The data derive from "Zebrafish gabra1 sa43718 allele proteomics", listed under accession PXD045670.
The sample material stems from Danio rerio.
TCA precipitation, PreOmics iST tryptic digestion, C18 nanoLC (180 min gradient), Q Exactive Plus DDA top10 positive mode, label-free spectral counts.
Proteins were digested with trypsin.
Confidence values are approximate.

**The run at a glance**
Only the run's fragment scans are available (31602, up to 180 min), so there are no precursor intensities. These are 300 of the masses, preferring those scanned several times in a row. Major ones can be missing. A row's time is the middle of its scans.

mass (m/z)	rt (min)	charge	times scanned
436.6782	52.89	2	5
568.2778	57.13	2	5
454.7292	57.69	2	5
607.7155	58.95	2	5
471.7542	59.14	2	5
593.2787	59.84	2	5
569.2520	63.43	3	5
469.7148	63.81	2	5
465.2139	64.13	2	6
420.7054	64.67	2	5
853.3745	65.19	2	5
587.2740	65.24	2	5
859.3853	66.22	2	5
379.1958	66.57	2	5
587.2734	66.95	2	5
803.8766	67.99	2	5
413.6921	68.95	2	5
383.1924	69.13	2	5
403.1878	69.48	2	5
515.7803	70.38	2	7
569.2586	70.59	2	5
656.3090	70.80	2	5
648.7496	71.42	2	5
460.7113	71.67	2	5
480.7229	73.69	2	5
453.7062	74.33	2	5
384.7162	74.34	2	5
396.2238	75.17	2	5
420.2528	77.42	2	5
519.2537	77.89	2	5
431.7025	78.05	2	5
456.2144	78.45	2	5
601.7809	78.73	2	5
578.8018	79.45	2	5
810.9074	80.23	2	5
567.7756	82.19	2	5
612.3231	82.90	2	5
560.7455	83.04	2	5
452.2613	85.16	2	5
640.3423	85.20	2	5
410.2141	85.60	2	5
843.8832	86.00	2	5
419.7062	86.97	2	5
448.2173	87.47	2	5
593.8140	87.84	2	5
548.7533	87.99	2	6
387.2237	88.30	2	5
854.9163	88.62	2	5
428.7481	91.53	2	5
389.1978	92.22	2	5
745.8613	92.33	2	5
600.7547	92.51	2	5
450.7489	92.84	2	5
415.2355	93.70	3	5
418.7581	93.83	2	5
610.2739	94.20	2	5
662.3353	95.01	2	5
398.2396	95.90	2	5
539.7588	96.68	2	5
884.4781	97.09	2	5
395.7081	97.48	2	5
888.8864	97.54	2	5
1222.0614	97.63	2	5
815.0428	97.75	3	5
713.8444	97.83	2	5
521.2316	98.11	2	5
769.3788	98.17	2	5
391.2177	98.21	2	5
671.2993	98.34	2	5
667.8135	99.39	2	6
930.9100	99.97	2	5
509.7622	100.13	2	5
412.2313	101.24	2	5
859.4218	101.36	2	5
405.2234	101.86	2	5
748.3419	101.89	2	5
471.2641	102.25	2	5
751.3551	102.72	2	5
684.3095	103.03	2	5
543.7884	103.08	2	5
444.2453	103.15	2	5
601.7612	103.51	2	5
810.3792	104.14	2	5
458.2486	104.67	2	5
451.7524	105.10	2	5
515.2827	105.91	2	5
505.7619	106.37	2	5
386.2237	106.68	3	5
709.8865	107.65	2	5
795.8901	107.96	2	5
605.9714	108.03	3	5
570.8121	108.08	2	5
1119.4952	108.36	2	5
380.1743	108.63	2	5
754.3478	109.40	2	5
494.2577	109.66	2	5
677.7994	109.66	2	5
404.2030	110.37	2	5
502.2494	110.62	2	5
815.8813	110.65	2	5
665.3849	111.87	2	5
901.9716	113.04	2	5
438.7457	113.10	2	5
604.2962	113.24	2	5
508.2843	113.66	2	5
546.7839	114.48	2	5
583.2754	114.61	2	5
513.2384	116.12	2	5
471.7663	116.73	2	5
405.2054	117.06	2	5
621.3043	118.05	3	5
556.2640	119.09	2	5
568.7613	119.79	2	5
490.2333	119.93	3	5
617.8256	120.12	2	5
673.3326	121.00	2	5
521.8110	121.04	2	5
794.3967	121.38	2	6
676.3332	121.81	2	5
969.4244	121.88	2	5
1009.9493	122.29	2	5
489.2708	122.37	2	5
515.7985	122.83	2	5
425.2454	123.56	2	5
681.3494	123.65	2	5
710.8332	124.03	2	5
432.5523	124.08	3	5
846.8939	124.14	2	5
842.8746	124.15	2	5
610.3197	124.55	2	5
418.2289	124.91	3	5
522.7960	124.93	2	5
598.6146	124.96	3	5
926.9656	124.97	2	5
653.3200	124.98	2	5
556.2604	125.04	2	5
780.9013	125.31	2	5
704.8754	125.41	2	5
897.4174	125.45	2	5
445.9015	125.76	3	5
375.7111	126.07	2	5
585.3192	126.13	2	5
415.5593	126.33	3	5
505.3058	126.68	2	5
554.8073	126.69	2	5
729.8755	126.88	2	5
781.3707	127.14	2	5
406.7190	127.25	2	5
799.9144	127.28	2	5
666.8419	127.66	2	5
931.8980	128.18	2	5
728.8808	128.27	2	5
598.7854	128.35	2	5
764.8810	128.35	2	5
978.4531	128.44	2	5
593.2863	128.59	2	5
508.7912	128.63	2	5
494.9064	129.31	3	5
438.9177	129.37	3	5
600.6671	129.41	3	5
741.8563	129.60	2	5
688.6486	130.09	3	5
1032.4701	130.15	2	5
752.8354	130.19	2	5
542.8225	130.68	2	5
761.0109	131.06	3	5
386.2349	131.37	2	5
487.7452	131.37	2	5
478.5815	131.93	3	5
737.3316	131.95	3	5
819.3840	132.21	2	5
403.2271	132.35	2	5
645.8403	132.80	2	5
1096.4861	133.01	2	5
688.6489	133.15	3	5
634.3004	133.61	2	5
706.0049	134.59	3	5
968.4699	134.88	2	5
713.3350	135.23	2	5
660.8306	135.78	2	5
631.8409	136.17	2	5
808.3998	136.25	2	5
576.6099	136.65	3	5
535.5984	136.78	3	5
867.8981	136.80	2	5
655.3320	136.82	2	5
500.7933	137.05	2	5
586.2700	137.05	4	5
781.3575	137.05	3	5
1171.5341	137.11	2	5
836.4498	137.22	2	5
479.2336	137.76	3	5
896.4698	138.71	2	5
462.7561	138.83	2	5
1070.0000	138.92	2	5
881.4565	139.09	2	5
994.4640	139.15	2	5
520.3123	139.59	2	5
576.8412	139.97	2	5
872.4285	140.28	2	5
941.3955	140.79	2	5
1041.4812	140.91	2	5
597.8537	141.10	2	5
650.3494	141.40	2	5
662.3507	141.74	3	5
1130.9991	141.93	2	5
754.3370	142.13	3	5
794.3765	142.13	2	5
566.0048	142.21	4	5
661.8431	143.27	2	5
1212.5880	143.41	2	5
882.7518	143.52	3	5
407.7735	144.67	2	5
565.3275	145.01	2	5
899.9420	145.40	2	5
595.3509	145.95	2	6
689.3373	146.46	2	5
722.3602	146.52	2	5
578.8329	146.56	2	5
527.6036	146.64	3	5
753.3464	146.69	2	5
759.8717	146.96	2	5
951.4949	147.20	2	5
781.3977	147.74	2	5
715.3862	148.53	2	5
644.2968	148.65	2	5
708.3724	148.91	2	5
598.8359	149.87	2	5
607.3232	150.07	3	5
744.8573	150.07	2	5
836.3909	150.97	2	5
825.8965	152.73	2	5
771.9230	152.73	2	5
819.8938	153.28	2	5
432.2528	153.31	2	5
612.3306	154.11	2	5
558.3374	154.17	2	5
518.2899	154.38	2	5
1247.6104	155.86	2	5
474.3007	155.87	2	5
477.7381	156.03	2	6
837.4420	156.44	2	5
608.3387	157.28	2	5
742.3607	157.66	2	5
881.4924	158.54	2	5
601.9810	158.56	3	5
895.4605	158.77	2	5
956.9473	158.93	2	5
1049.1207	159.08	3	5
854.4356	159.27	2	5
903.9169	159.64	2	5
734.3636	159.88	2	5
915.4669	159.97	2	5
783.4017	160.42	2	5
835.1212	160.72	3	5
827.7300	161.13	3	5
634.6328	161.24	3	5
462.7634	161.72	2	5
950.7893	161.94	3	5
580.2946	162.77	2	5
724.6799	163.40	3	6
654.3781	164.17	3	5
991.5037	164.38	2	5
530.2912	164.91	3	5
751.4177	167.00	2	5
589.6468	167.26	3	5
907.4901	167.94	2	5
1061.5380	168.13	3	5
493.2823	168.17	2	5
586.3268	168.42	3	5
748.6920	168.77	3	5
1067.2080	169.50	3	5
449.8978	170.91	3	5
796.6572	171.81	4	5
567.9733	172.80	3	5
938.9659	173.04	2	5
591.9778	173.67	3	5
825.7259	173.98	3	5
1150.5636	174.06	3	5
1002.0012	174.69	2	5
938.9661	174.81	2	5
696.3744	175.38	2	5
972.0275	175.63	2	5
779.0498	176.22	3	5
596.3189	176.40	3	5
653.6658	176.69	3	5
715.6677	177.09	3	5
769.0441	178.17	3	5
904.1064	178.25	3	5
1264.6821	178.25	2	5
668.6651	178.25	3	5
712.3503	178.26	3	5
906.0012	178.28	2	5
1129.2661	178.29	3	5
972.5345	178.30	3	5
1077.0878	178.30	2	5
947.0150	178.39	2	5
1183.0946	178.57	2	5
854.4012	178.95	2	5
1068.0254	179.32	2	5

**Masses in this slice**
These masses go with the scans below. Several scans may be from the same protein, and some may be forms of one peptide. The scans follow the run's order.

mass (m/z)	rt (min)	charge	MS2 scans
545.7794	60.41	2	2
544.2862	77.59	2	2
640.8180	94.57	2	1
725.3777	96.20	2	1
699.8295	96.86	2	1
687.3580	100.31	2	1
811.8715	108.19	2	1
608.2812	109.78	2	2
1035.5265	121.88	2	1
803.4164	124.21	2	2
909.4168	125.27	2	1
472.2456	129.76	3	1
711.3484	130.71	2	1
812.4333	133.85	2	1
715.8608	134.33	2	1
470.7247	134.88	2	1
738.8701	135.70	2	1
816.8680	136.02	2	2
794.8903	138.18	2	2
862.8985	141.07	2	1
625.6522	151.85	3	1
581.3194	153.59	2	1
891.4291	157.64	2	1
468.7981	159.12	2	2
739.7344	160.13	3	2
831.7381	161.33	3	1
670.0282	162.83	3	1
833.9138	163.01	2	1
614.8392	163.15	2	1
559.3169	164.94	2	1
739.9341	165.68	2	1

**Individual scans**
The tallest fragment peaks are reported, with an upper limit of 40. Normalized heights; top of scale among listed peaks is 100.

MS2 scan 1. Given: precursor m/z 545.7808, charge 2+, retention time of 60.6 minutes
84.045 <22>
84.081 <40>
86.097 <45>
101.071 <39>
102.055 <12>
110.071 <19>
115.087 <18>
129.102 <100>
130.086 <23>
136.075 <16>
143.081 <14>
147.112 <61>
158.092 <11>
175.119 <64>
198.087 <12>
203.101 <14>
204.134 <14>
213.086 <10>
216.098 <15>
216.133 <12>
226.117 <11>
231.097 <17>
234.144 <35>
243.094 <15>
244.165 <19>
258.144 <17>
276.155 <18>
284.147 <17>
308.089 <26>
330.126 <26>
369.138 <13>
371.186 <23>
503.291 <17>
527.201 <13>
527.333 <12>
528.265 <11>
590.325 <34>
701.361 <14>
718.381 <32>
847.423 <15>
Peak assignments:
* 175.119 = y1
* 86.097 = imm(L/I)
* 101.071 = imm(Q)
* 590.325 = y6
* 718.381 = y7
* 84.045 = imm(E-H2O)
* 115.087 = a2
* 503.291 = y5
* 847.423 = y8
* 216.098 = GTG internal
* 143.081 = b2
* 701.361 = y7-NH3
* 198.087 = GTG-H2O internal
* 102.055 = imm(E)
* 216.133 = a3
* 158.092 = y1-NH3
* 226.117 = b3-H2O
Best match: AATEQSGTGIR
ID confidence: high, 99%

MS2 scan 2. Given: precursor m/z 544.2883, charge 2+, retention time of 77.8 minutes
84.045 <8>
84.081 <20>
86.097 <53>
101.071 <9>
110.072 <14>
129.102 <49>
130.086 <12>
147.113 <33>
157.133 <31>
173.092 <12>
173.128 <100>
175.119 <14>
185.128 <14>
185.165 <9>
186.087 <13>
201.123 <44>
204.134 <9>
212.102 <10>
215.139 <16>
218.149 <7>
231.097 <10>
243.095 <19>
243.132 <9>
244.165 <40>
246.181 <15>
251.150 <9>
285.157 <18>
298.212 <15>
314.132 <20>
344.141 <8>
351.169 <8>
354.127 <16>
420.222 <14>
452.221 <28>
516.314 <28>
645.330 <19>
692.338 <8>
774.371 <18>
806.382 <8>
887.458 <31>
Peak assignments:
* 173.128 = a2
* 86.097 = imm(L/I)
* 129.102 = y1-H2O
* 201.123 = b2
* 147.113 = y1
* 887.458 = y8
* 84.081 = imm(K-NH3)
* 645.330 = y6
* 774.371 = y7
* 130.086 = y1-NH3
* 101.071 = imm(Q)
* 84.045 = imm(E-H2O)
Best match: TVLEAQQGNK
ID confidence: fairly high, 90%

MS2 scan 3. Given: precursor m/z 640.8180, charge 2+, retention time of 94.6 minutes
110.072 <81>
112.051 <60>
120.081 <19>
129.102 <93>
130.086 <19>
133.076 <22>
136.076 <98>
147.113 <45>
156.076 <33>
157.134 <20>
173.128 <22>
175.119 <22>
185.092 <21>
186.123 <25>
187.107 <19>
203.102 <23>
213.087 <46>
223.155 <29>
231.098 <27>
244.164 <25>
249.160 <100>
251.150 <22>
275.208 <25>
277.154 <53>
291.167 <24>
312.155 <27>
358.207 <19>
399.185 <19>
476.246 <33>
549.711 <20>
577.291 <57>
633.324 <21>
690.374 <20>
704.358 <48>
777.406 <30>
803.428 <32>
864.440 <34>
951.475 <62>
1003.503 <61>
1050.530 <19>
Peak assignments:
* 129.102 = y1-H2O
* 951.475 = y10
* 577.291 = y6
* 704.358 = b7
* 213.087 = b2-H2O
* 147.113 = y1
* 864.440 = y9
* 476.246 = y5
* 777.406 = y8
* 231.098 = b2
* 312.155 = b3-H2O
* 186.123 = y2-H2O
* 291.167 = y3
* 203.102 = a2
* 690.374 = y7
* 130.086 = y1-NH3
* 399.185 = b4-H2O
* 1050.530 = y11
* 187.107 = y2-NH3
Best match: ETVSSSITGQSGK
ID confidence: high, 99%

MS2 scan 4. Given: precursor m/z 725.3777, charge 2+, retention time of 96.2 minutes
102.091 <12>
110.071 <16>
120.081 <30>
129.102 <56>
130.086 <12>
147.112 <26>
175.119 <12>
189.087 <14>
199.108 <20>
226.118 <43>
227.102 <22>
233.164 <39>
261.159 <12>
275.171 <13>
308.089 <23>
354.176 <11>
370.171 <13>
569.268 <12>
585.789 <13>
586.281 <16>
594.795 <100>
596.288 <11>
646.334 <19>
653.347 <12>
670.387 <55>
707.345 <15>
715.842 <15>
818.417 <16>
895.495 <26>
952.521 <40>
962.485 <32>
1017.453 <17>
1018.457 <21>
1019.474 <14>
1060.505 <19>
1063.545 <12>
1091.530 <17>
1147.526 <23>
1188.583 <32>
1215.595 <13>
Peak assignments:
* 129.102 = y1-H2O
* 670.387 = y7
* 952.521 = y10
* 147.112 = y1
* 895.495 = y9
* 370.171 = b4
* 275.171 = y3
* 130.086 = y1-NH3
* 1063.545 = y11-NH3
* 653.347 = y13++
* 354.176 = PQQ internal
Best match: SGPQQGPQPGQLGAK
ID confidence: high, 99%

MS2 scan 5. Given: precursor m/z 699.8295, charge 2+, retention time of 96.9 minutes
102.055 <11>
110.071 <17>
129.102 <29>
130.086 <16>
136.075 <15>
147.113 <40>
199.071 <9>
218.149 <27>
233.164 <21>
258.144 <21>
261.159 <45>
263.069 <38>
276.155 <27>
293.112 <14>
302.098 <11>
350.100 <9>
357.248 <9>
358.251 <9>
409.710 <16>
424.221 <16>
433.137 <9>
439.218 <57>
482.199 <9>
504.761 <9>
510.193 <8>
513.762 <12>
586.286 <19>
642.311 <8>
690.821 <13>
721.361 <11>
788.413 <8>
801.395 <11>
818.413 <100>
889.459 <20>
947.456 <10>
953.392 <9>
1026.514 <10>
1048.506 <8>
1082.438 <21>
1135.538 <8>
Peak assignments:
* 147.113 = y1
* 129.102 = y1-H2O
* 218.149 = y2
* 1082.438 = b10
* 889.459 = y8
* 110.071 = imm(H)
* 130.086 = y1-NH3
* 690.821 = precursor-H2O++
* 513.762 = y9++
* 302.098 = b3
* 102.055 = imm(E)
* 1026.514 = y9
* 504.761 = y9-H2O++
* 953.392 = b9
* 482.199 = a5
* 510.193 = b5
* 642.311 = y12++
* 788.413 = y7
Best match: DGEAHTDLNEVAK
ID confidence: high, 99%
Probable second peptide in the scan: M(+15.99)DSTEPPYSQAR, 2+, precursor 699.30. Ions: b2 263.069, b3 350.100, y6 721.361, y7 818.413, y8 947.456, y9 1048.506, y10 1135.538

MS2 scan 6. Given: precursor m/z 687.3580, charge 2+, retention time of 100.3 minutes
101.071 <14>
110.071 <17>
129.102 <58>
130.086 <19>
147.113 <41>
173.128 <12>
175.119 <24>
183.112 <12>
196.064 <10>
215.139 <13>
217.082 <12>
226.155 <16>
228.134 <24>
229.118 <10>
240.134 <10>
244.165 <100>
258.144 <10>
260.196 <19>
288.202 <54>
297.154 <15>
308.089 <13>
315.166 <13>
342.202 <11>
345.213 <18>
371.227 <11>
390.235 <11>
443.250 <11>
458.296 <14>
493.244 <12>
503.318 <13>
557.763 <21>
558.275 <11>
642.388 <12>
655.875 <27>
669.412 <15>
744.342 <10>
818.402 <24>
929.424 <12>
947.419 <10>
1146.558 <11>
Peak assignments:
* 129.102 = y1-H2O
* 147.113 = y1
* 228.134 = b2
* 818.402 = y7
* 260.196 = y2
* 130.086 = y1-NH3
* 297.154 = b3-H2O
* 101.071 = imm(Q)
* 315.166 = b3
* 929.424 = y8-NH3
Best match: LNSLQNENSNLK
ID confidence: fairly high, 90%

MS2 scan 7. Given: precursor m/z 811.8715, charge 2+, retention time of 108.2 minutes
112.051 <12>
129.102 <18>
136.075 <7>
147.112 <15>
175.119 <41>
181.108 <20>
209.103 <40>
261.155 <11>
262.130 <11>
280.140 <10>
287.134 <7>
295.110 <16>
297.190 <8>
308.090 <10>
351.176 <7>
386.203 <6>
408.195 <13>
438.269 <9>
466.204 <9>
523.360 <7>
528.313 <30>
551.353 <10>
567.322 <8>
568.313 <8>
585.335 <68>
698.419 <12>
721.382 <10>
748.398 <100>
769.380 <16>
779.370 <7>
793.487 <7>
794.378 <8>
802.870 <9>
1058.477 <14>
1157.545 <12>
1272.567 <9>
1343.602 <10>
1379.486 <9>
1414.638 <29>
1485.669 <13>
Peak assignments:
* 175.119 = y1
* 209.103 = b2
* 1414.638 = y14
* 181.108 = a2
* 769.380 = y7
* 1058.477 = y10
* 1485.669 = y15
* 1157.545 = y11
* 262.130 = b3-H2O
* 1343.602 = y13
* 280.140 = b3
* 802.870 = precursor-H2O++
* 1272.567 = y12
* 466.204 = b5
* 136.075 = imm(Y)
* 351.176 = b4
Best match: HAAADVSSDYLGSSSR
ID confidence: high, 99%

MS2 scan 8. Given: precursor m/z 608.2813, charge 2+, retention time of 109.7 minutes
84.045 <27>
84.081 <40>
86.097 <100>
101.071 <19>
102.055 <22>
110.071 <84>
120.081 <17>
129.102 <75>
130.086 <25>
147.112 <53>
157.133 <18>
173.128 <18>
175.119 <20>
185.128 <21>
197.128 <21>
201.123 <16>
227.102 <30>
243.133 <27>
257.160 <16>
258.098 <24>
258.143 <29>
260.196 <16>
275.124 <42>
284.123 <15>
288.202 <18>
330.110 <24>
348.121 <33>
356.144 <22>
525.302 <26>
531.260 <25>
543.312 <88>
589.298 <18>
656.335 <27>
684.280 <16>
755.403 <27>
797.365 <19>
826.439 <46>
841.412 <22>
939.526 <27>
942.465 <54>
Peak assignments:
* 86.097 = imm(L/I)
* 129.102 = y1-H2O
* 147.112 = y1
* 84.081 = imm(K-NH3)
* 130.086 = y1-NH3
* 797.365 = y7
* 684.280 = y6
Best match: ATVM(+15.99)IYDDGSK
ID confidence: low, 40%
Not ruled out: ATVM(+15.99)LYDDGSK (low, 40%)
Probable second peptide in the scan: RLDEAAVALQK, 2+, precursor 607.35. Ions: b6 656.335, b7 755.403, b8 826.439, b9 939.526

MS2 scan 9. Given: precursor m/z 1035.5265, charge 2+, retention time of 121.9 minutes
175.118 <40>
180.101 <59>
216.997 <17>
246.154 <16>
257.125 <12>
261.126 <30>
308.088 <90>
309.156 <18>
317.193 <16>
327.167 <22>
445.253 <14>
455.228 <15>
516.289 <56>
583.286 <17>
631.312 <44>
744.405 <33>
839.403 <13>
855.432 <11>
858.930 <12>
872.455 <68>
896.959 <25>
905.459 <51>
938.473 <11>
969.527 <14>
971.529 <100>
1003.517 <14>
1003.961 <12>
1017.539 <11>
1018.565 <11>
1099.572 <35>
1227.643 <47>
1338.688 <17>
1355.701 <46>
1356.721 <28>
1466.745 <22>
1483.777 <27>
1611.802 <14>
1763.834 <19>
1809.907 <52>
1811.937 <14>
Peak assignments:
* 971.529 = y9
* 872.455 = y8
* 516.289 = y5
* 1809.907 = y16
* 905.459 = y16++
* 1227.643 = y11
* 1355.701 = y12
* 631.312 = y6
* 175.118 = y1
* 1099.572 = y10
* 744.405 = y7
* 261.126 = b2
* 1483.777 = y13
* 896.959 = y16-NH3++
* 327.167 = PTQ internal
* 1466.745 = y13-NH3
* 309.156 = PTQ-H2O internal
* 1338.688 = y12-NH3
* 583.286 = PTQQQ internal
* 246.154 = y2
* 317.193 = y3
* 1003.517 = precursor-CH4SO++
* 1611.802 = y14
* 445.253 = y4
* 257.125 = QQ internal
* 855.432 = y8-NH3
Best match: IM(+15.99)PTQQQQQVQLDAQAAR
ID confidence: high, 99%

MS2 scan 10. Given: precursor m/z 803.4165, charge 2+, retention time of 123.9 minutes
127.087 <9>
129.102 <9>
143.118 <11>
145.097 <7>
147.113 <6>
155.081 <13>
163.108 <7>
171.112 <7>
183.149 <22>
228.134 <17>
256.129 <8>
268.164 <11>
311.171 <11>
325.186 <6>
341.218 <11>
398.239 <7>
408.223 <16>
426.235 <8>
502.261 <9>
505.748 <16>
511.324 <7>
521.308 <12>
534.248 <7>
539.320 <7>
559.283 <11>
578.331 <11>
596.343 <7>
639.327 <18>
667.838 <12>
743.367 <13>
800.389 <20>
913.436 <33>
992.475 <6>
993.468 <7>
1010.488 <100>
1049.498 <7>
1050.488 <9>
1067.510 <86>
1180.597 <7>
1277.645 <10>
Peak assignments:
* 639.327 = y10++
* 408.223 = b4-H2O
* 311.171 = b3-H2O
* 1277.645 = y10
* 129.102 = y1-H2O
* 426.235 = b4
* 398.239 = a4
* 1180.597 = y9
* 147.113 = y1
Best match: TLNPEWNQTVIYK
ID confidence: medium, 70%

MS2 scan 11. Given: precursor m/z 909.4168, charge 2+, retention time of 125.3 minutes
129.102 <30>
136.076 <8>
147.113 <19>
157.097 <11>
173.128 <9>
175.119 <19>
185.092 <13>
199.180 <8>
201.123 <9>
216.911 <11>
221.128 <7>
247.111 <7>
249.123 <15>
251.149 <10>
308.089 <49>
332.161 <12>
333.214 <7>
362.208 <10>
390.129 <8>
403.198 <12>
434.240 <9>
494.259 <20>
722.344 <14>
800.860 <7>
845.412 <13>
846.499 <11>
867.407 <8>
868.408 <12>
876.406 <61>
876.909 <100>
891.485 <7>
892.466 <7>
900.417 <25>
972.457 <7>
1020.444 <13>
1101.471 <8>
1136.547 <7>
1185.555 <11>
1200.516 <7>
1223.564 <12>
Peak assignments:
* 129.102 = y1-H2O
* 900.417 = precursor-H2O++
* 494.259 = y4
* 147.113 = y1
* 845.412 = b8
* 185.092 = b2
* 403.198 = b4
* 332.161 = b3
* 1223.564 = y12-CH4SO
* 157.097 = a2
* 1101.471 = y10
* 136.076 = imm(Y)
Best match: SPFAQSVQGM(+15.99)GM(+15.99)APSYK
ID confidence: high, 99%

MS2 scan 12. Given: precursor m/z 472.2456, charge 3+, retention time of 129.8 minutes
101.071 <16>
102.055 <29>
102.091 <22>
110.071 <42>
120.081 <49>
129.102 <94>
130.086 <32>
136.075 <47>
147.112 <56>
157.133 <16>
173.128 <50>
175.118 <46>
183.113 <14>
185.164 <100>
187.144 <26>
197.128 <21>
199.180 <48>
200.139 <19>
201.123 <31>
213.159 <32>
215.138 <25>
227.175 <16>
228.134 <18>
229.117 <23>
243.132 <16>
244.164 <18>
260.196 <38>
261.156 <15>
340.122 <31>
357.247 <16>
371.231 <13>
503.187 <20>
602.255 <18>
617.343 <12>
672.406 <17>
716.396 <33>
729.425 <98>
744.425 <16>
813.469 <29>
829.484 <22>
Peak assignments:
* 129.102 = y1-H2O
* 147.112 = y1
* 136.075 = imm(Y)
* 110.071 = imm(H)
* 260.196 = y2
* 130.086 = y1-NH3
* 340.122 = SDH internal
* 813.469 = y7
* 102.055 = imm(E)
* 503.187 = SDHY internal
* 602.255 = b5
* 371.231 = y3-H2O
* 617.343 = y5
Best match: VSDHYPVEVELK
ID confidence: fairly high, 90%

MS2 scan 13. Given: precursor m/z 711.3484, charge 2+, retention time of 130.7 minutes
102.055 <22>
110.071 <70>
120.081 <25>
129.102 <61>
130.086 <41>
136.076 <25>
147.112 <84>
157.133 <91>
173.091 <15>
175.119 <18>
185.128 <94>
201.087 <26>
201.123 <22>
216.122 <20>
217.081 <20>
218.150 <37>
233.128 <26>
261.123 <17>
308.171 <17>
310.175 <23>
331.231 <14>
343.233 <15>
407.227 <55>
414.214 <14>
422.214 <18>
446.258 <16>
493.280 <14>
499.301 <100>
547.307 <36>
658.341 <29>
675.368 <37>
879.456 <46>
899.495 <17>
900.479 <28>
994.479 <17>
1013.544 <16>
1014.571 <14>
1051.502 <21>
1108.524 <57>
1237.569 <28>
Peak assignments:
* 185.128 = b2
* 157.133 = a2
* 147.112 = y1
* 129.102 = y1-H2O
* 1108.524 = y11
* 879.456 = y8
* 130.086 = y1-NH3
* 675.368 = y6
* 218.150 = y2
* 547.307 = y5
* 658.341 = y6-NH3
* 1237.569 = y12
* 201.087 = AE internal
* 120.081 = imm(F)
* 102.055 = imm(E)
* 201.123 = y2-NH3
* 1051.502 = y10
* 217.081 = TD internal
* 994.479 = y9
* 446.258 = y4
* 173.091 = AE-CO internal
* 331.231 = y3
Best match: LAEGGDGFQTDIAK
ID confidence: high, 99%
Probable second peptide in the scan: LGHNVHLELPYK, 2+, precursor 710.39. Ions: b3 308.171, y2 310.175, y3 407.227, b4 422.214, y7 899.495, b9 1013.544

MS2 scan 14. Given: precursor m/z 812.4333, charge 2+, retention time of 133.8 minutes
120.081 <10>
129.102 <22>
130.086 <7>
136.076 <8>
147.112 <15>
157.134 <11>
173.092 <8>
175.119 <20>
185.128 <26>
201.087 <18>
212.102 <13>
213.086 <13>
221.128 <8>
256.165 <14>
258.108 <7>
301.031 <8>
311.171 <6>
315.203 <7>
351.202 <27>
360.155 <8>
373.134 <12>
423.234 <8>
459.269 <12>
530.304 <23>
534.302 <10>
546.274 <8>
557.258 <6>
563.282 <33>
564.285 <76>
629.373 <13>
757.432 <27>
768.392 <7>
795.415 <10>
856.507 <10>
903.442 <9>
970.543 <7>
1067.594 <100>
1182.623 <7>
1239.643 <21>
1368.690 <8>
Peak assignments:
* 1067.594 = y10
* 757.432 = y7
* 185.128 = b2
* 530.304 = y5
* 1239.643 = y12
* 175.119 = y1
* 201.087 = AE internal
* 256.165 = b3
* 212.102 = PN internal
* 629.373 = y6
* 213.086 = DP internal
* 459.269 = y4
* 373.134 = AEGD internal
* 157.134 = a2
* 534.302 = y10++
* 856.507 = y8
* 173.092 = AE-CO internal
* 1368.690 = y13
* 1182.623 = y11
* 258.108 = AEG internal
* 970.543 = y9
* 557.258 = b6
* 311.171 = PNV internal
Best match: LAAEGDPNVQVAGNLR
ID confidence: fairly high, 90%

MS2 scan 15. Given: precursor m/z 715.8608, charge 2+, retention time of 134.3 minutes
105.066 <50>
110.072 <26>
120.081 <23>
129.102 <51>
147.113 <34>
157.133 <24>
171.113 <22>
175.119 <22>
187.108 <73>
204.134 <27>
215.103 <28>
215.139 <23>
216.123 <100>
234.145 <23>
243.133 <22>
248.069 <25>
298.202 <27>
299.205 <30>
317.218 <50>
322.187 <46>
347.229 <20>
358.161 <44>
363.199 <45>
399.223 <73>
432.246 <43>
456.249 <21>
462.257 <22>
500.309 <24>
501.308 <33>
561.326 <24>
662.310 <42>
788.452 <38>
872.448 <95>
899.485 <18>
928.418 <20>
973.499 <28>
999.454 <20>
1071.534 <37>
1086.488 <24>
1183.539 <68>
Peak assignments:
* 187.108 = a2
* 129.102 = y1-H2O
* 788.452 = y8
* 147.113 = y1
* 215.103 = b2
* 561.326 = y5
* 234.145 = y2
* 462.257 = y4
* 347.229 = y3
* 899.485 = y9-NH3
Best match: DVGNEQAGVVDLSK
ID confidence: high, 99%

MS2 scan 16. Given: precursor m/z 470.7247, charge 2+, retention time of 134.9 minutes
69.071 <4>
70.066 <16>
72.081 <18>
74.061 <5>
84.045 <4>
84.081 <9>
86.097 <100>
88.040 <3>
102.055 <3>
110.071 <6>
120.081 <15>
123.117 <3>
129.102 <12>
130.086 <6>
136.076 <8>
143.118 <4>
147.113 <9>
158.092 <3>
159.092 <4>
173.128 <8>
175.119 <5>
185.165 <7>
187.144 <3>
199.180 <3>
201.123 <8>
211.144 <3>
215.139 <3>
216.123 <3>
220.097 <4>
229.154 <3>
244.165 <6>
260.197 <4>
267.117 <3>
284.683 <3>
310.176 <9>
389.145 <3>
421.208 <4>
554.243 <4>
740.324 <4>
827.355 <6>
Peak assignments:
* 86.097 = imm(L/I)
* 129.102 = y1-H2O
* 147.113 = y1
* 84.081 = imm(K-NH3)
* 310.176 = y2
* 201.123 = b2
* 173.128 = a2
* 136.076 = imm(Y)
* 827.355 = y6
* 130.086 = y1-NH3
* 554.243 = y4
* 84.045 = imm(E-H2O)
* 159.092 = imm(W)
* 740.324 = y5
* 421.208 = y3-H2O
* 102.055 = imm(E)
* 389.145 = SWD internal
* 88.040 = imm(D)
Best match: ISWDEYK
ID confidence: high, 99%

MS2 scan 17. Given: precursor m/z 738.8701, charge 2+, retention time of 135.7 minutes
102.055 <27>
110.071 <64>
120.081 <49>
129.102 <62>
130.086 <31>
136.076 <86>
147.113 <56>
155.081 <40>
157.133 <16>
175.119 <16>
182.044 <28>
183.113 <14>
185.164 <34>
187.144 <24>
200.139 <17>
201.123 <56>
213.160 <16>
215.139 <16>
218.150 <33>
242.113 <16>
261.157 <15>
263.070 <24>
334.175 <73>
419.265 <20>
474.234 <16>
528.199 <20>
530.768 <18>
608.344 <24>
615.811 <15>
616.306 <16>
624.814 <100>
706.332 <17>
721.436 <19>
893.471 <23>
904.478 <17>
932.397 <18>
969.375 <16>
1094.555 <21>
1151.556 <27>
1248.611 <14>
Peak assignments:
* 624.814 = y13++
* 136.076 = imm(Y)
* 334.175 = AYV internal
* 129.102 = y1-H2O
* 201.123 = a2
* 147.113 = y1
* 155.081 = PG internal
* 218.150 = y2
* 130.086 = y1-NH3
* 102.055 = a1
* 1151.556 = y12
* 608.344 = y6
* 893.471 = y9
* 1094.555 = y11
* 721.436 = y7
* 200.139 = y2-H2O
* 616.306 = y13-NH3++
* 242.113 = PGS internal
* 615.811 = y13-H2O++
* 1248.611 = y13
Best match: EVPGSNGDIGAYVAK
ID confidence: high, 99%

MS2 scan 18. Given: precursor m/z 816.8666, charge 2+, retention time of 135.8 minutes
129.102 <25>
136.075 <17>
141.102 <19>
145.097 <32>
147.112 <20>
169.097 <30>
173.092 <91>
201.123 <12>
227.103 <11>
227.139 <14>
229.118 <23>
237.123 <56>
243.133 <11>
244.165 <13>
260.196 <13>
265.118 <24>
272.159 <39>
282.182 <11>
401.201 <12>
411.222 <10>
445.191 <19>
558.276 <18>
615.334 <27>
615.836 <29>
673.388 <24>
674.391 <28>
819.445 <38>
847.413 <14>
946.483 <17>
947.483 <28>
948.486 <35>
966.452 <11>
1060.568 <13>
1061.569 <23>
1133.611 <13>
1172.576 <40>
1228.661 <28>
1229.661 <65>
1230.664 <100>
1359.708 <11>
Peak assignments:
* 1172.576 = y11
* 129.102 = y1-H2O
* 147.112 = y1
* 946.483 = y9
* 847.413 = y8
Best match: DGSSNPEVDDLANATK
ID confidence: fairly high, 90%

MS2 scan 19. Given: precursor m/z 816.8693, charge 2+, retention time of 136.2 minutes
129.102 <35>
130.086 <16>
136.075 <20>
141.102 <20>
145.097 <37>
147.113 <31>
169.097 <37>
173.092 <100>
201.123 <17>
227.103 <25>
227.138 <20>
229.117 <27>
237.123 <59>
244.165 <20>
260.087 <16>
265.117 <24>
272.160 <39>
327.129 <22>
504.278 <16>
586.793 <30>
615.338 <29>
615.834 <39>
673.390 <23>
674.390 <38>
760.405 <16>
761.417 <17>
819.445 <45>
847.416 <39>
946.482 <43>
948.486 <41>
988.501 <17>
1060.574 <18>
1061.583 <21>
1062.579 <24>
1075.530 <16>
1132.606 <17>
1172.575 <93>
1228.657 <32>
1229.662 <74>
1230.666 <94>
The same precursor as scan 18 and at about the same time. Recurring here: scan 18's y1, y8, y9 and y11.
Peak assignments:
* 1172.575 = y11
* 946.482 = y9
* 847.416 = y8
* 129.102 = y1-H2O
* 147.113 = y1
* 586.793 = y11++
* 1075.530 = y10
* 260.087 = b3
* 504.278 = y5
* 130.086 = y1-NH3
Best match: DGSSNPEVDDLANATK
ID confidence: fairly high, 90%

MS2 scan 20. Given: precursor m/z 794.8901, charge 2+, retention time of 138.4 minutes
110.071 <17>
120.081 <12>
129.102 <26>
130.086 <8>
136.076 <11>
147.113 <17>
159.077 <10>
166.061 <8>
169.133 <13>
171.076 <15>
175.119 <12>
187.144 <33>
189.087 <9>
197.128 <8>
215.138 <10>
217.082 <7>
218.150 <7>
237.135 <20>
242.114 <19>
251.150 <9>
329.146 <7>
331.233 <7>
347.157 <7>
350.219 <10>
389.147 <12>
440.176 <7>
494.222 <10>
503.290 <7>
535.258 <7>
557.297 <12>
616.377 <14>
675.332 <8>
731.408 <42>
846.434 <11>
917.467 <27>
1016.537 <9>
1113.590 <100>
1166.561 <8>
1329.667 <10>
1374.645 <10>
Peak assignments:
* 1113.590 = y10
* 731.408 = y6
* 917.467 = y8
* 242.114 = b3-H2O
* 171.076 = b2-H2O
* 616.377 = y5
* 169.133 = PV-CO internal
* 175.119 = y1
* 557.297 = y10++
* 846.434 = y7
* 159.077 = SA internal
* 1329.667 = y12
* 189.087 = b2
* 1016.537 = y9
* 197.128 = PV internal
* 329.146 = b4-H2O
* 217.082 = SE internal
* 503.290 = y4
* 347.157 = b4
Best match: TSASEPVADDLSLQR
ID confidence: fairly high, 90%

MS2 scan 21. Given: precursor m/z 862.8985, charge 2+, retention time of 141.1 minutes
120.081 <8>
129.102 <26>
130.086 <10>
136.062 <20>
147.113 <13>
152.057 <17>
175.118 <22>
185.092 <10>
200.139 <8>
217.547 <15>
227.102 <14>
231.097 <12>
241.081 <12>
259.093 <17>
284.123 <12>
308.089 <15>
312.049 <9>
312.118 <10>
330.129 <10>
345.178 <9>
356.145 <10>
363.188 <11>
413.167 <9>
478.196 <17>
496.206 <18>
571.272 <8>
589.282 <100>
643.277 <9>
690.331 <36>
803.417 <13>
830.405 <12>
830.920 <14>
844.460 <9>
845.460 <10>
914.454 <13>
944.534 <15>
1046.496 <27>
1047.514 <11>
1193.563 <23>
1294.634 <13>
Peak assignments:
* 589.282 = y5
* 690.331 = y6
* 1046.496 = y9
* 129.102 = y1-H2O
* 1193.563 = y10
* 259.093 = b2
* 227.102 = PE internal
* 147.113 = y1
* 914.454 = y8-NH3
* 803.417 = y7
* 231.097 = a2
* 241.081 = b2-H2O
* 363.188 = y3
* 130.086 = y1-NH3
* 356.145 = PEE internal
* 312.118 = b3-H2O
* 330.129 = b3
* 345.178 = y3-H2O
* 413.167 = b4-H2O
* 120.081 = imm(F)
* 571.272 = y5-H2O
Best match: EEATTFDQLTPEESK
ID confidence: high, 99%

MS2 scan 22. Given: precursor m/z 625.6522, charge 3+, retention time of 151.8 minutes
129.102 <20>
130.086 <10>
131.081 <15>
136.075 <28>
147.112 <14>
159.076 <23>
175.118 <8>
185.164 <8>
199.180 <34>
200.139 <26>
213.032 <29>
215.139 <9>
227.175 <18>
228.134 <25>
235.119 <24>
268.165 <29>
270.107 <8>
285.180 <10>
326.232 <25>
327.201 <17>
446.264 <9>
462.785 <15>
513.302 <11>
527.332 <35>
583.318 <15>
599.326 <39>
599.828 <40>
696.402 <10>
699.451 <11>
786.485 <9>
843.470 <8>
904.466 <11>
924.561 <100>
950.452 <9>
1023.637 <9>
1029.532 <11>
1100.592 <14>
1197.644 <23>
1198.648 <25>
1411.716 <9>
Peak assignments:
* 159.076 = b2
* 129.102 = y1-H2O
* 131.081 = a2
* 583.318 = y5
* 147.112 = y1
* 1029.532 = y9
* 130.086 = y1-NH3
* 696.402 = y6
* 1411.716 = y13
* 446.264 = y4
* 843.470 = y7
Best match: SAAPHPGDIGEFIHEGLK
ID confidence: fairly high, 90%

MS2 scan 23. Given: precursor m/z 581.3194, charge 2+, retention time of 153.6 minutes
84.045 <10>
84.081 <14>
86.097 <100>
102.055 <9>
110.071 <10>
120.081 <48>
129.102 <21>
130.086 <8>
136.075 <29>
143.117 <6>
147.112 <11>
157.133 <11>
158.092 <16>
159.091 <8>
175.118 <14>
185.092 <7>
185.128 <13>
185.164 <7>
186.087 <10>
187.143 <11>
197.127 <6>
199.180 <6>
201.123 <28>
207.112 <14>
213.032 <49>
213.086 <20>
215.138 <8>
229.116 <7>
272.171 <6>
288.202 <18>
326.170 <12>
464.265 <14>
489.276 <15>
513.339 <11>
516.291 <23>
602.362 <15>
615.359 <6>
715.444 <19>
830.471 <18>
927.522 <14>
Peak assignments:
* 86.097 = imm(L/I)
* 136.075 = imm(Y)
* 201.123 = LS internal
* 213.086 = PD internal
* 715.444 = y6
* 288.202 = y2
* 830.471 = y7
* 158.092 = y1-NH3
* 489.276 = y4
* 602.362 = y5
* 927.522 = y8
* 464.265 = y8++
* 175.118 = y1
* 207.112 = a2
* 326.170 = PDL internal
* 185.092 = PD-CO internal
* 229.116 = DL internal
Best match: YAPDLLSNIR
ID confidence: high, 99%

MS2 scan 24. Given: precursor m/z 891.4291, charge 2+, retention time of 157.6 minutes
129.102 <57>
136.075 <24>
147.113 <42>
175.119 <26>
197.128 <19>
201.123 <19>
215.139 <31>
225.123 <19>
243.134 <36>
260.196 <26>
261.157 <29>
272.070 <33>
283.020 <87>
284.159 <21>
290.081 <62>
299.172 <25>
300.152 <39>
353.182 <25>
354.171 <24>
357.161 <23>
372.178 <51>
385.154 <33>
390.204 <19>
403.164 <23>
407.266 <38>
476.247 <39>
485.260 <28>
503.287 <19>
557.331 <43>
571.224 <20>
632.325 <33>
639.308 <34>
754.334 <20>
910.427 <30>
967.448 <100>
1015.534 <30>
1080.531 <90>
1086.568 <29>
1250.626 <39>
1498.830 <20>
Peak assignments:
* 967.448 = y9
* 1080.531 = y10
* 290.081 = b2
* 129.102 = y1-H2O
* 147.113 = y1
* 1250.626 = y12
* 476.247 = y4
* 243.134 = IE internal
* 639.308 = y5
* 385.154 = b3-H2O
* 272.070 = b2-H2O
* 215.139 = IE-CO internal
* 910.427 = y8
* 261.157 = y2
* 136.075 = imm(Y)
* 403.164 = b3
* 754.334 = y6
* 571.224 = b5-H2O
* 225.123 = IE-H2O internal
Best match: EC(+57.02)IEGIIGGVDYSQNK
ID confidence: fairly high, 90%

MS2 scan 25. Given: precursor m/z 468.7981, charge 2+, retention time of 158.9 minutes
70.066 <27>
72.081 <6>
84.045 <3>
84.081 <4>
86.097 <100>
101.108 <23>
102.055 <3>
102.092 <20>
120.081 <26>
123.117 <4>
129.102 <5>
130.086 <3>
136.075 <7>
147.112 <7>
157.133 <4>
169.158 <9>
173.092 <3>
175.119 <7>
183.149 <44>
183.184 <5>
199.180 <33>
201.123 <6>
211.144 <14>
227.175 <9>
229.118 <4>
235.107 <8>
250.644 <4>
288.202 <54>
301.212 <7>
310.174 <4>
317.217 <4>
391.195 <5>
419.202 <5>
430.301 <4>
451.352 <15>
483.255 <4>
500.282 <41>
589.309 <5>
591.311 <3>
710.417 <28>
Peak assignments:
* 86.097 = imm(L/I)
* 288.202 = y2
* 183.149 = LP-CO internal
* 500.282 = y4
* 199.180 = a2
* 710.417 = y6
* 70.066 = imm(P)
* 211.144 = LP internal
* 227.175 = b2
* 175.119 = y1
* 201.123 = DL-CO internal
* 483.255 = y4-NH3
* 229.118 = DL internal
* 250.644 = y4++
Best match: ILPIPDLR
ID confidence: high, 98%

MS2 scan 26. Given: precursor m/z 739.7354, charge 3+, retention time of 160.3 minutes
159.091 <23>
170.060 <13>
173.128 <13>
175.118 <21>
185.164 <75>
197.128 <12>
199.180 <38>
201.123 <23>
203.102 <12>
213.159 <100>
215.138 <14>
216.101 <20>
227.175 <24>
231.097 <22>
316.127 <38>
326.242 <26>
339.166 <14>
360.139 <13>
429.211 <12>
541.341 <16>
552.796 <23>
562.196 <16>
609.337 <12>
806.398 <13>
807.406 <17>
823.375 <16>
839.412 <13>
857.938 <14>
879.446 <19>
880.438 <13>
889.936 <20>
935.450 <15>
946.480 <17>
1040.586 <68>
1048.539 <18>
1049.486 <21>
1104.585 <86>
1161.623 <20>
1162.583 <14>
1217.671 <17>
Peak assignments:
* 213.159 = b2
* 1104.585 = y9
* 185.164 = a2
* 1040.586 = y9-CH4SO
* 199.180 = LI-CO internal
* 326.242 = b3
* 227.175 = LI internal
* 552.796 = y9++
* 201.123 = LS internal
* 231.097 = TE internal
* 889.936 = y15++
* 807.406 = y14-CH4SO++
* 1217.671 = y10
* 946.480 = y16++
* 541.341 = y5
* 215.138 = IT internal
* 857.938 = y15-CH4SO++
* 173.128 = LS-CO internal
* 839.412 = y14++
* 360.139 = TEE internal
* 609.337 = y10++
* 203.102 = TE-CO internal
* 197.128 = IT-H2O internal
Best match: VLIITEESDLPYM(+15.99)RPPLSK
ID confidence: fairly high, 90%

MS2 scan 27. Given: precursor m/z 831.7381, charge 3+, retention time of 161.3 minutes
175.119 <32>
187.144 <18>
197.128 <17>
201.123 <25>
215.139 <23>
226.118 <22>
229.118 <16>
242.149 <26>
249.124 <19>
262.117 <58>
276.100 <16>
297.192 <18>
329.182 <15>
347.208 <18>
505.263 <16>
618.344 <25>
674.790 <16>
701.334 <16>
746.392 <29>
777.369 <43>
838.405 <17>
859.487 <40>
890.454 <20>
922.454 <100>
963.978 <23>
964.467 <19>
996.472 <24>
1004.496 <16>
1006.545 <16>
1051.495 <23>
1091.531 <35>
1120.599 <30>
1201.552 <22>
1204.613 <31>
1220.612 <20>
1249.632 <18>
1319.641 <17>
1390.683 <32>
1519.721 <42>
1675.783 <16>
Peak assignments:
* 922.454 = y17++
* 262.117 = b3
* 777.369 = y6
* 1519.721 = y13
* 1091.531 = y9
* 1390.683 = y12
* 1204.613 = y10
* 242.149 = IQ internal
* 201.123 = LS internal
* 1051.495 = y19-NH3++
* 226.118 = PAG internal
* 890.454 = y7
* 838.405 = y15++
* 1319.641 = y11
* 276.100 = QM(+15.99) internal
* 1004.496 = y8
* 229.118 = VE internal
Best match: GGFIQM(+15.99)PAGVEADLSNLSEEERK
ID confidence: high, 99%

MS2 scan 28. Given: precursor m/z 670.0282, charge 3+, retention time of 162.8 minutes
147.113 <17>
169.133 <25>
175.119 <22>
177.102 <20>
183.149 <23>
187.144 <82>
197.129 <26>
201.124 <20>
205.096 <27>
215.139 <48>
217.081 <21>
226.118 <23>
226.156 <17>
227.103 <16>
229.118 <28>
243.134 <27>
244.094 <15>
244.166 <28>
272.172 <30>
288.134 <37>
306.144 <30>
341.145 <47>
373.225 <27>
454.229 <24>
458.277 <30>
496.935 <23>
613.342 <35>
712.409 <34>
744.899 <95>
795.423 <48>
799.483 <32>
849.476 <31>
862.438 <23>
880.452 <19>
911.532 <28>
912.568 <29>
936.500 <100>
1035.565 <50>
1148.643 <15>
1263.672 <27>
Peak assignments:
* 936.500 = y8
* 744.899 = y13++
* 187.144 = TI-CO internal
* 1035.565 = y9
* 795.423 = y14++
* 215.139 = TI internal
* 341.145 = PQD internal
* 288.134 = b3-H2O
* 613.342 = y5
* 712.409 = y6
* 849.476 = y7
* 306.144 = b3
* 272.172 = y2
* 229.118 = DL internal
* 205.096 = b2
* 1263.672 = y11
* 197.129 = VP internal
* 169.133 = VP-CO internal
* 454.229 = PQDL internal
* 226.118 = PQ internal
* 175.119 = y1
* 201.124 = DL-CO internal
* 177.102 = a2
* 1148.643 = y10
* 244.094 = QD internal
Best match: FGTITPQDLVSHVQNVPR
ID confidence: high, 99%

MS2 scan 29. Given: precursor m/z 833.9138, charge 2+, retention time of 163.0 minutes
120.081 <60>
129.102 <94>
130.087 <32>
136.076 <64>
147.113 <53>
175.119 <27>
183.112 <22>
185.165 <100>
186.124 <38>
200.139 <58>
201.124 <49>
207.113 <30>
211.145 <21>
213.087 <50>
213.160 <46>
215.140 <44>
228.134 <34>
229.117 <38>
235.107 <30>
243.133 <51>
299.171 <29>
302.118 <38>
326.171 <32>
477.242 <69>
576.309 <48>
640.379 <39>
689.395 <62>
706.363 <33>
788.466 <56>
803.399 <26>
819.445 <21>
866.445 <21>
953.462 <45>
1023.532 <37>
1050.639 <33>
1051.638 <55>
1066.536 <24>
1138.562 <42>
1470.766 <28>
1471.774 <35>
Peak assignments:
* 129.102 = y1-H2O
* 120.081 = imm(F)
* 147.113 = y1
* 201.124 = a2
* 1138.562 = y10
* 229.117 = b2
* 1023.532 = y9
* 706.363 = y6
* 130.087 = y1-NH3
* 819.445 = y7
Best match: IDSNVDGFITTDELK
ID confidence: fairly high, 90%

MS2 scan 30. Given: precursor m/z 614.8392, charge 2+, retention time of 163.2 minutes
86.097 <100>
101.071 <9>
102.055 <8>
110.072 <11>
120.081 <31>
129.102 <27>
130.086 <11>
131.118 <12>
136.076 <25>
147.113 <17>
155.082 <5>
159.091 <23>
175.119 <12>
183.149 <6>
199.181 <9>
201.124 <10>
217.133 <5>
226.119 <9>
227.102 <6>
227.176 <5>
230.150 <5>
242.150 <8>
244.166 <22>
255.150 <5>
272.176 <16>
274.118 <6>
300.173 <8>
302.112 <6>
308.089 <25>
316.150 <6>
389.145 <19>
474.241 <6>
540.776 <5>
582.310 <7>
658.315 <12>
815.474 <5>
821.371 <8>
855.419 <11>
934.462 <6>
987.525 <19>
Peak assignments:
* 86.097 = imm(L/I)
* 159.091 = imm(W)
* 987.525 = y8
* 175.119 = y1
* 101.071 = imm(Q)
* 102.055 = imm(E)
* 242.150 = b2
* 815.474 = y6
Best match: LQGDELIVWR
ID confidence: fairly high, 90%

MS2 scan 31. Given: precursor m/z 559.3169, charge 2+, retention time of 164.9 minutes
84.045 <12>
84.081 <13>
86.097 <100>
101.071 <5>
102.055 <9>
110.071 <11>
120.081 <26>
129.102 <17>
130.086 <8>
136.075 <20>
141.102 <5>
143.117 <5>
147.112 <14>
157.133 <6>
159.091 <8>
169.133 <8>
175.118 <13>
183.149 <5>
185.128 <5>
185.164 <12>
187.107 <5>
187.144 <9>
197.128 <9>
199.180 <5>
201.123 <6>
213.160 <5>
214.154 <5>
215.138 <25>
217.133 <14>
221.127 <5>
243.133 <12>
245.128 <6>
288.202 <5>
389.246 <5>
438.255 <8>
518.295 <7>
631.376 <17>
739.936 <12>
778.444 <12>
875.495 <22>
Peak assignments:
* 86.097 = imm(L/I)
* 120.081 = imm(F)
* 215.138 = a2
* 875.495 = y7
* 631.376 = y5
* 217.133 = PF-CO internal
* 175.118 = y1
* 243.133 = b2
* 778.444 = y6
* 84.045 = imm(E-H2O)
* 102.055 = imm(E)
* 438.255 = y7++
* 518.295 = y4
* 245.128 = PF internal
* 389.246 = y3
Best match: LEPFLELTR
ID confidence: high, 99%

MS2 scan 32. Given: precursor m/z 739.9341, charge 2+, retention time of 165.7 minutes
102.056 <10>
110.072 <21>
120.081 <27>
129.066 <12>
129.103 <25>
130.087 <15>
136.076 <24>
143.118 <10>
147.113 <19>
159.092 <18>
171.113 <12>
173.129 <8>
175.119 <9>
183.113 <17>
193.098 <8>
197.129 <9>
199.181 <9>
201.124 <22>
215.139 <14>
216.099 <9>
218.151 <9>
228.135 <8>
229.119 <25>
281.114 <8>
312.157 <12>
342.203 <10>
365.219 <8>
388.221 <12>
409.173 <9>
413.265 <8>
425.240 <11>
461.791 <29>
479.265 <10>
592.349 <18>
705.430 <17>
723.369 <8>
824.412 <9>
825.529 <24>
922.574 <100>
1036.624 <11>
Peak assignments:
* 922.574 = y9
* 461.791 = y9++
* 229.119 = b2
* 129.103 = y1-H2O
* 825.529 = y8
* 201.124 = a2
* 147.113 = y1
* 592.349 = PPAVNI internal
* 130.087 = y1-NH3
* 215.139 = LT internal
* 171.113 = AV internal
* 1036.624 = y10
* 425.240 = b4-H2O
* 143.118 = AV-CO internal
* 342.203 = b3
* 479.265 = PPAVN internal
* 218.151 = y2
* 216.099 = TN internal
* 197.129 = LT-H2O internal
* 365.219 = PPAV internal
* 228.135 = NI internal
* 413.265 = y8++
Best match: LDLTNPPAVNIIAK
ID confidence: high, 99%

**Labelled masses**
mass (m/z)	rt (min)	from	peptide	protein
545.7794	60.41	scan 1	AATEQSGTGIR	aifm1
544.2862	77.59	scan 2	TVLEAQQGNK	tollip
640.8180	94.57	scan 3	ETVSSSITGQSGK	pcloa
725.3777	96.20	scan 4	SGPQQGPQPGQLGAK	pcloa
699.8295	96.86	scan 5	DGEAHTDLNEVAK	aifm1
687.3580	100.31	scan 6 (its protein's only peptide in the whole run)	LNSLQNENSNLK	git2b (rests on one peptide)
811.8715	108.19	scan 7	HAAADVSSDYLGSSSR	pcloa
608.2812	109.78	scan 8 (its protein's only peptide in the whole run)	ATVM(+15.99)IYDDGSK (only a guess)	vaspb, if the peptide is right (rests on one peptide)
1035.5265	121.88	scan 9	IM(+15.99)PTQQQQQVQLDAQAAR	tollip
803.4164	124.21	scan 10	TLNPEWNQTVIYK (uncertain)	pcloa, if the peptide is right
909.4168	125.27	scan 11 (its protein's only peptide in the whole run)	SPFAQSVQGM(+15.99)GM(+15.99)APSYK	prnprs3 (rests on one peptide)
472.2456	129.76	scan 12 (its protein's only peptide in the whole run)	VSDHYPVEVELK	dnase1l4.1 (rests on one peptide)
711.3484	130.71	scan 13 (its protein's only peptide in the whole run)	LAEGGDGFQTDIAK	ddah2 (rests on one peptide)
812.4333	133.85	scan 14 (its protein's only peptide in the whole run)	LAAEGDPNVQVAGNLR	nrxn2a (rests on one peptide)
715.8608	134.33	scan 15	DVGNEQAGVVDLSK	pcloa
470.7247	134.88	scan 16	ISWDEYK	rcn1
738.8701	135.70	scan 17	EVPGSNGDIGAYVAK	pcloa
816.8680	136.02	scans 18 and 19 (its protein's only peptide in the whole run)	DGSSNPEVDDLANATK	sona (rests on one peptide)
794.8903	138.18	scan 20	TSASEPVADDLSLQR	pcloa
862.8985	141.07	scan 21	EEATTFDQLTPEESK	rcn1
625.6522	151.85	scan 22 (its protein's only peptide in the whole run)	SAAPHPGDIGEFIHEGLK	cdh2 (rests on one peptide)
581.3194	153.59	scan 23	YAPDLLSNIR	klhl31
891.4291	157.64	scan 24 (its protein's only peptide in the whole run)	EC(+57.02)IEGIIGGVDYSQNK	dynlt3 (rests on one peptide)
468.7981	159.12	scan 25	ILPIPDLR	pcloa
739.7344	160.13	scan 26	VLIITEESDLPYM(+15.99)RPPLSK	aifm1
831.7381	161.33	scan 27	GGFIQM(+15.99)PAGVEADLSNLSEEERK	pcloa
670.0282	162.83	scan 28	FGTITPQDLVSHVQNVPR	klhl31
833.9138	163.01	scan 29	IDSNVDGFITTDELK	rcn1
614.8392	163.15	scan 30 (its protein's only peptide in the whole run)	LQGDELIVWR	wu:fi37e09 (rests on one peptide)
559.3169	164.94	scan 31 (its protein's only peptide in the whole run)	LEPFLELTR	slc26a1 (rests on one peptide)
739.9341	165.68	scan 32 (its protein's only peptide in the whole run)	LDLTNPPAVNIIAK	ebna1bp2 (rests on one peptide)

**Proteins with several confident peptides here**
- Scans 1, 5 and 26: 3 peptides of Apoptosis-inducing factor 1, mitochondrial (aifm1, A0A8M2BCB6). These scans cover residues 296-314, 656-666 and 729-741 of its 748 residues.
- Scans 2 and 9: 2 peptides of Toll-interacting protein (tollip, Q7ZV43). These scans cover residues 24-41 and 253-262 of its 276 residues.
- Scans 3, 4, 7, 15, 17, 20, 25 and 27: 8 peptides of Protein piccolo isoform X1 (pcloa, A0AC58J9N3). These scans cover residues 24-46, 480-494, 2150-2162, 2221-2228, 2274-2288, 2306-2319, 3831-3846 and 4270-4284 of its 4953 residues. Scan 10 may belong here too.
- Scans 16, 21 and 29: 3 peptides of Reticulocalbin 1, EF-hand calcium-binding domain (rcn1, F1R369). These scans cover residues 56-70, 80-94 and 124-130 of its 320 residues.
- Scans 23 and 28: 2 peptides of Kelch-like protein 31 (klhl31, Q6Q7X9). These scans cover residues 251-278 of its 635 residues.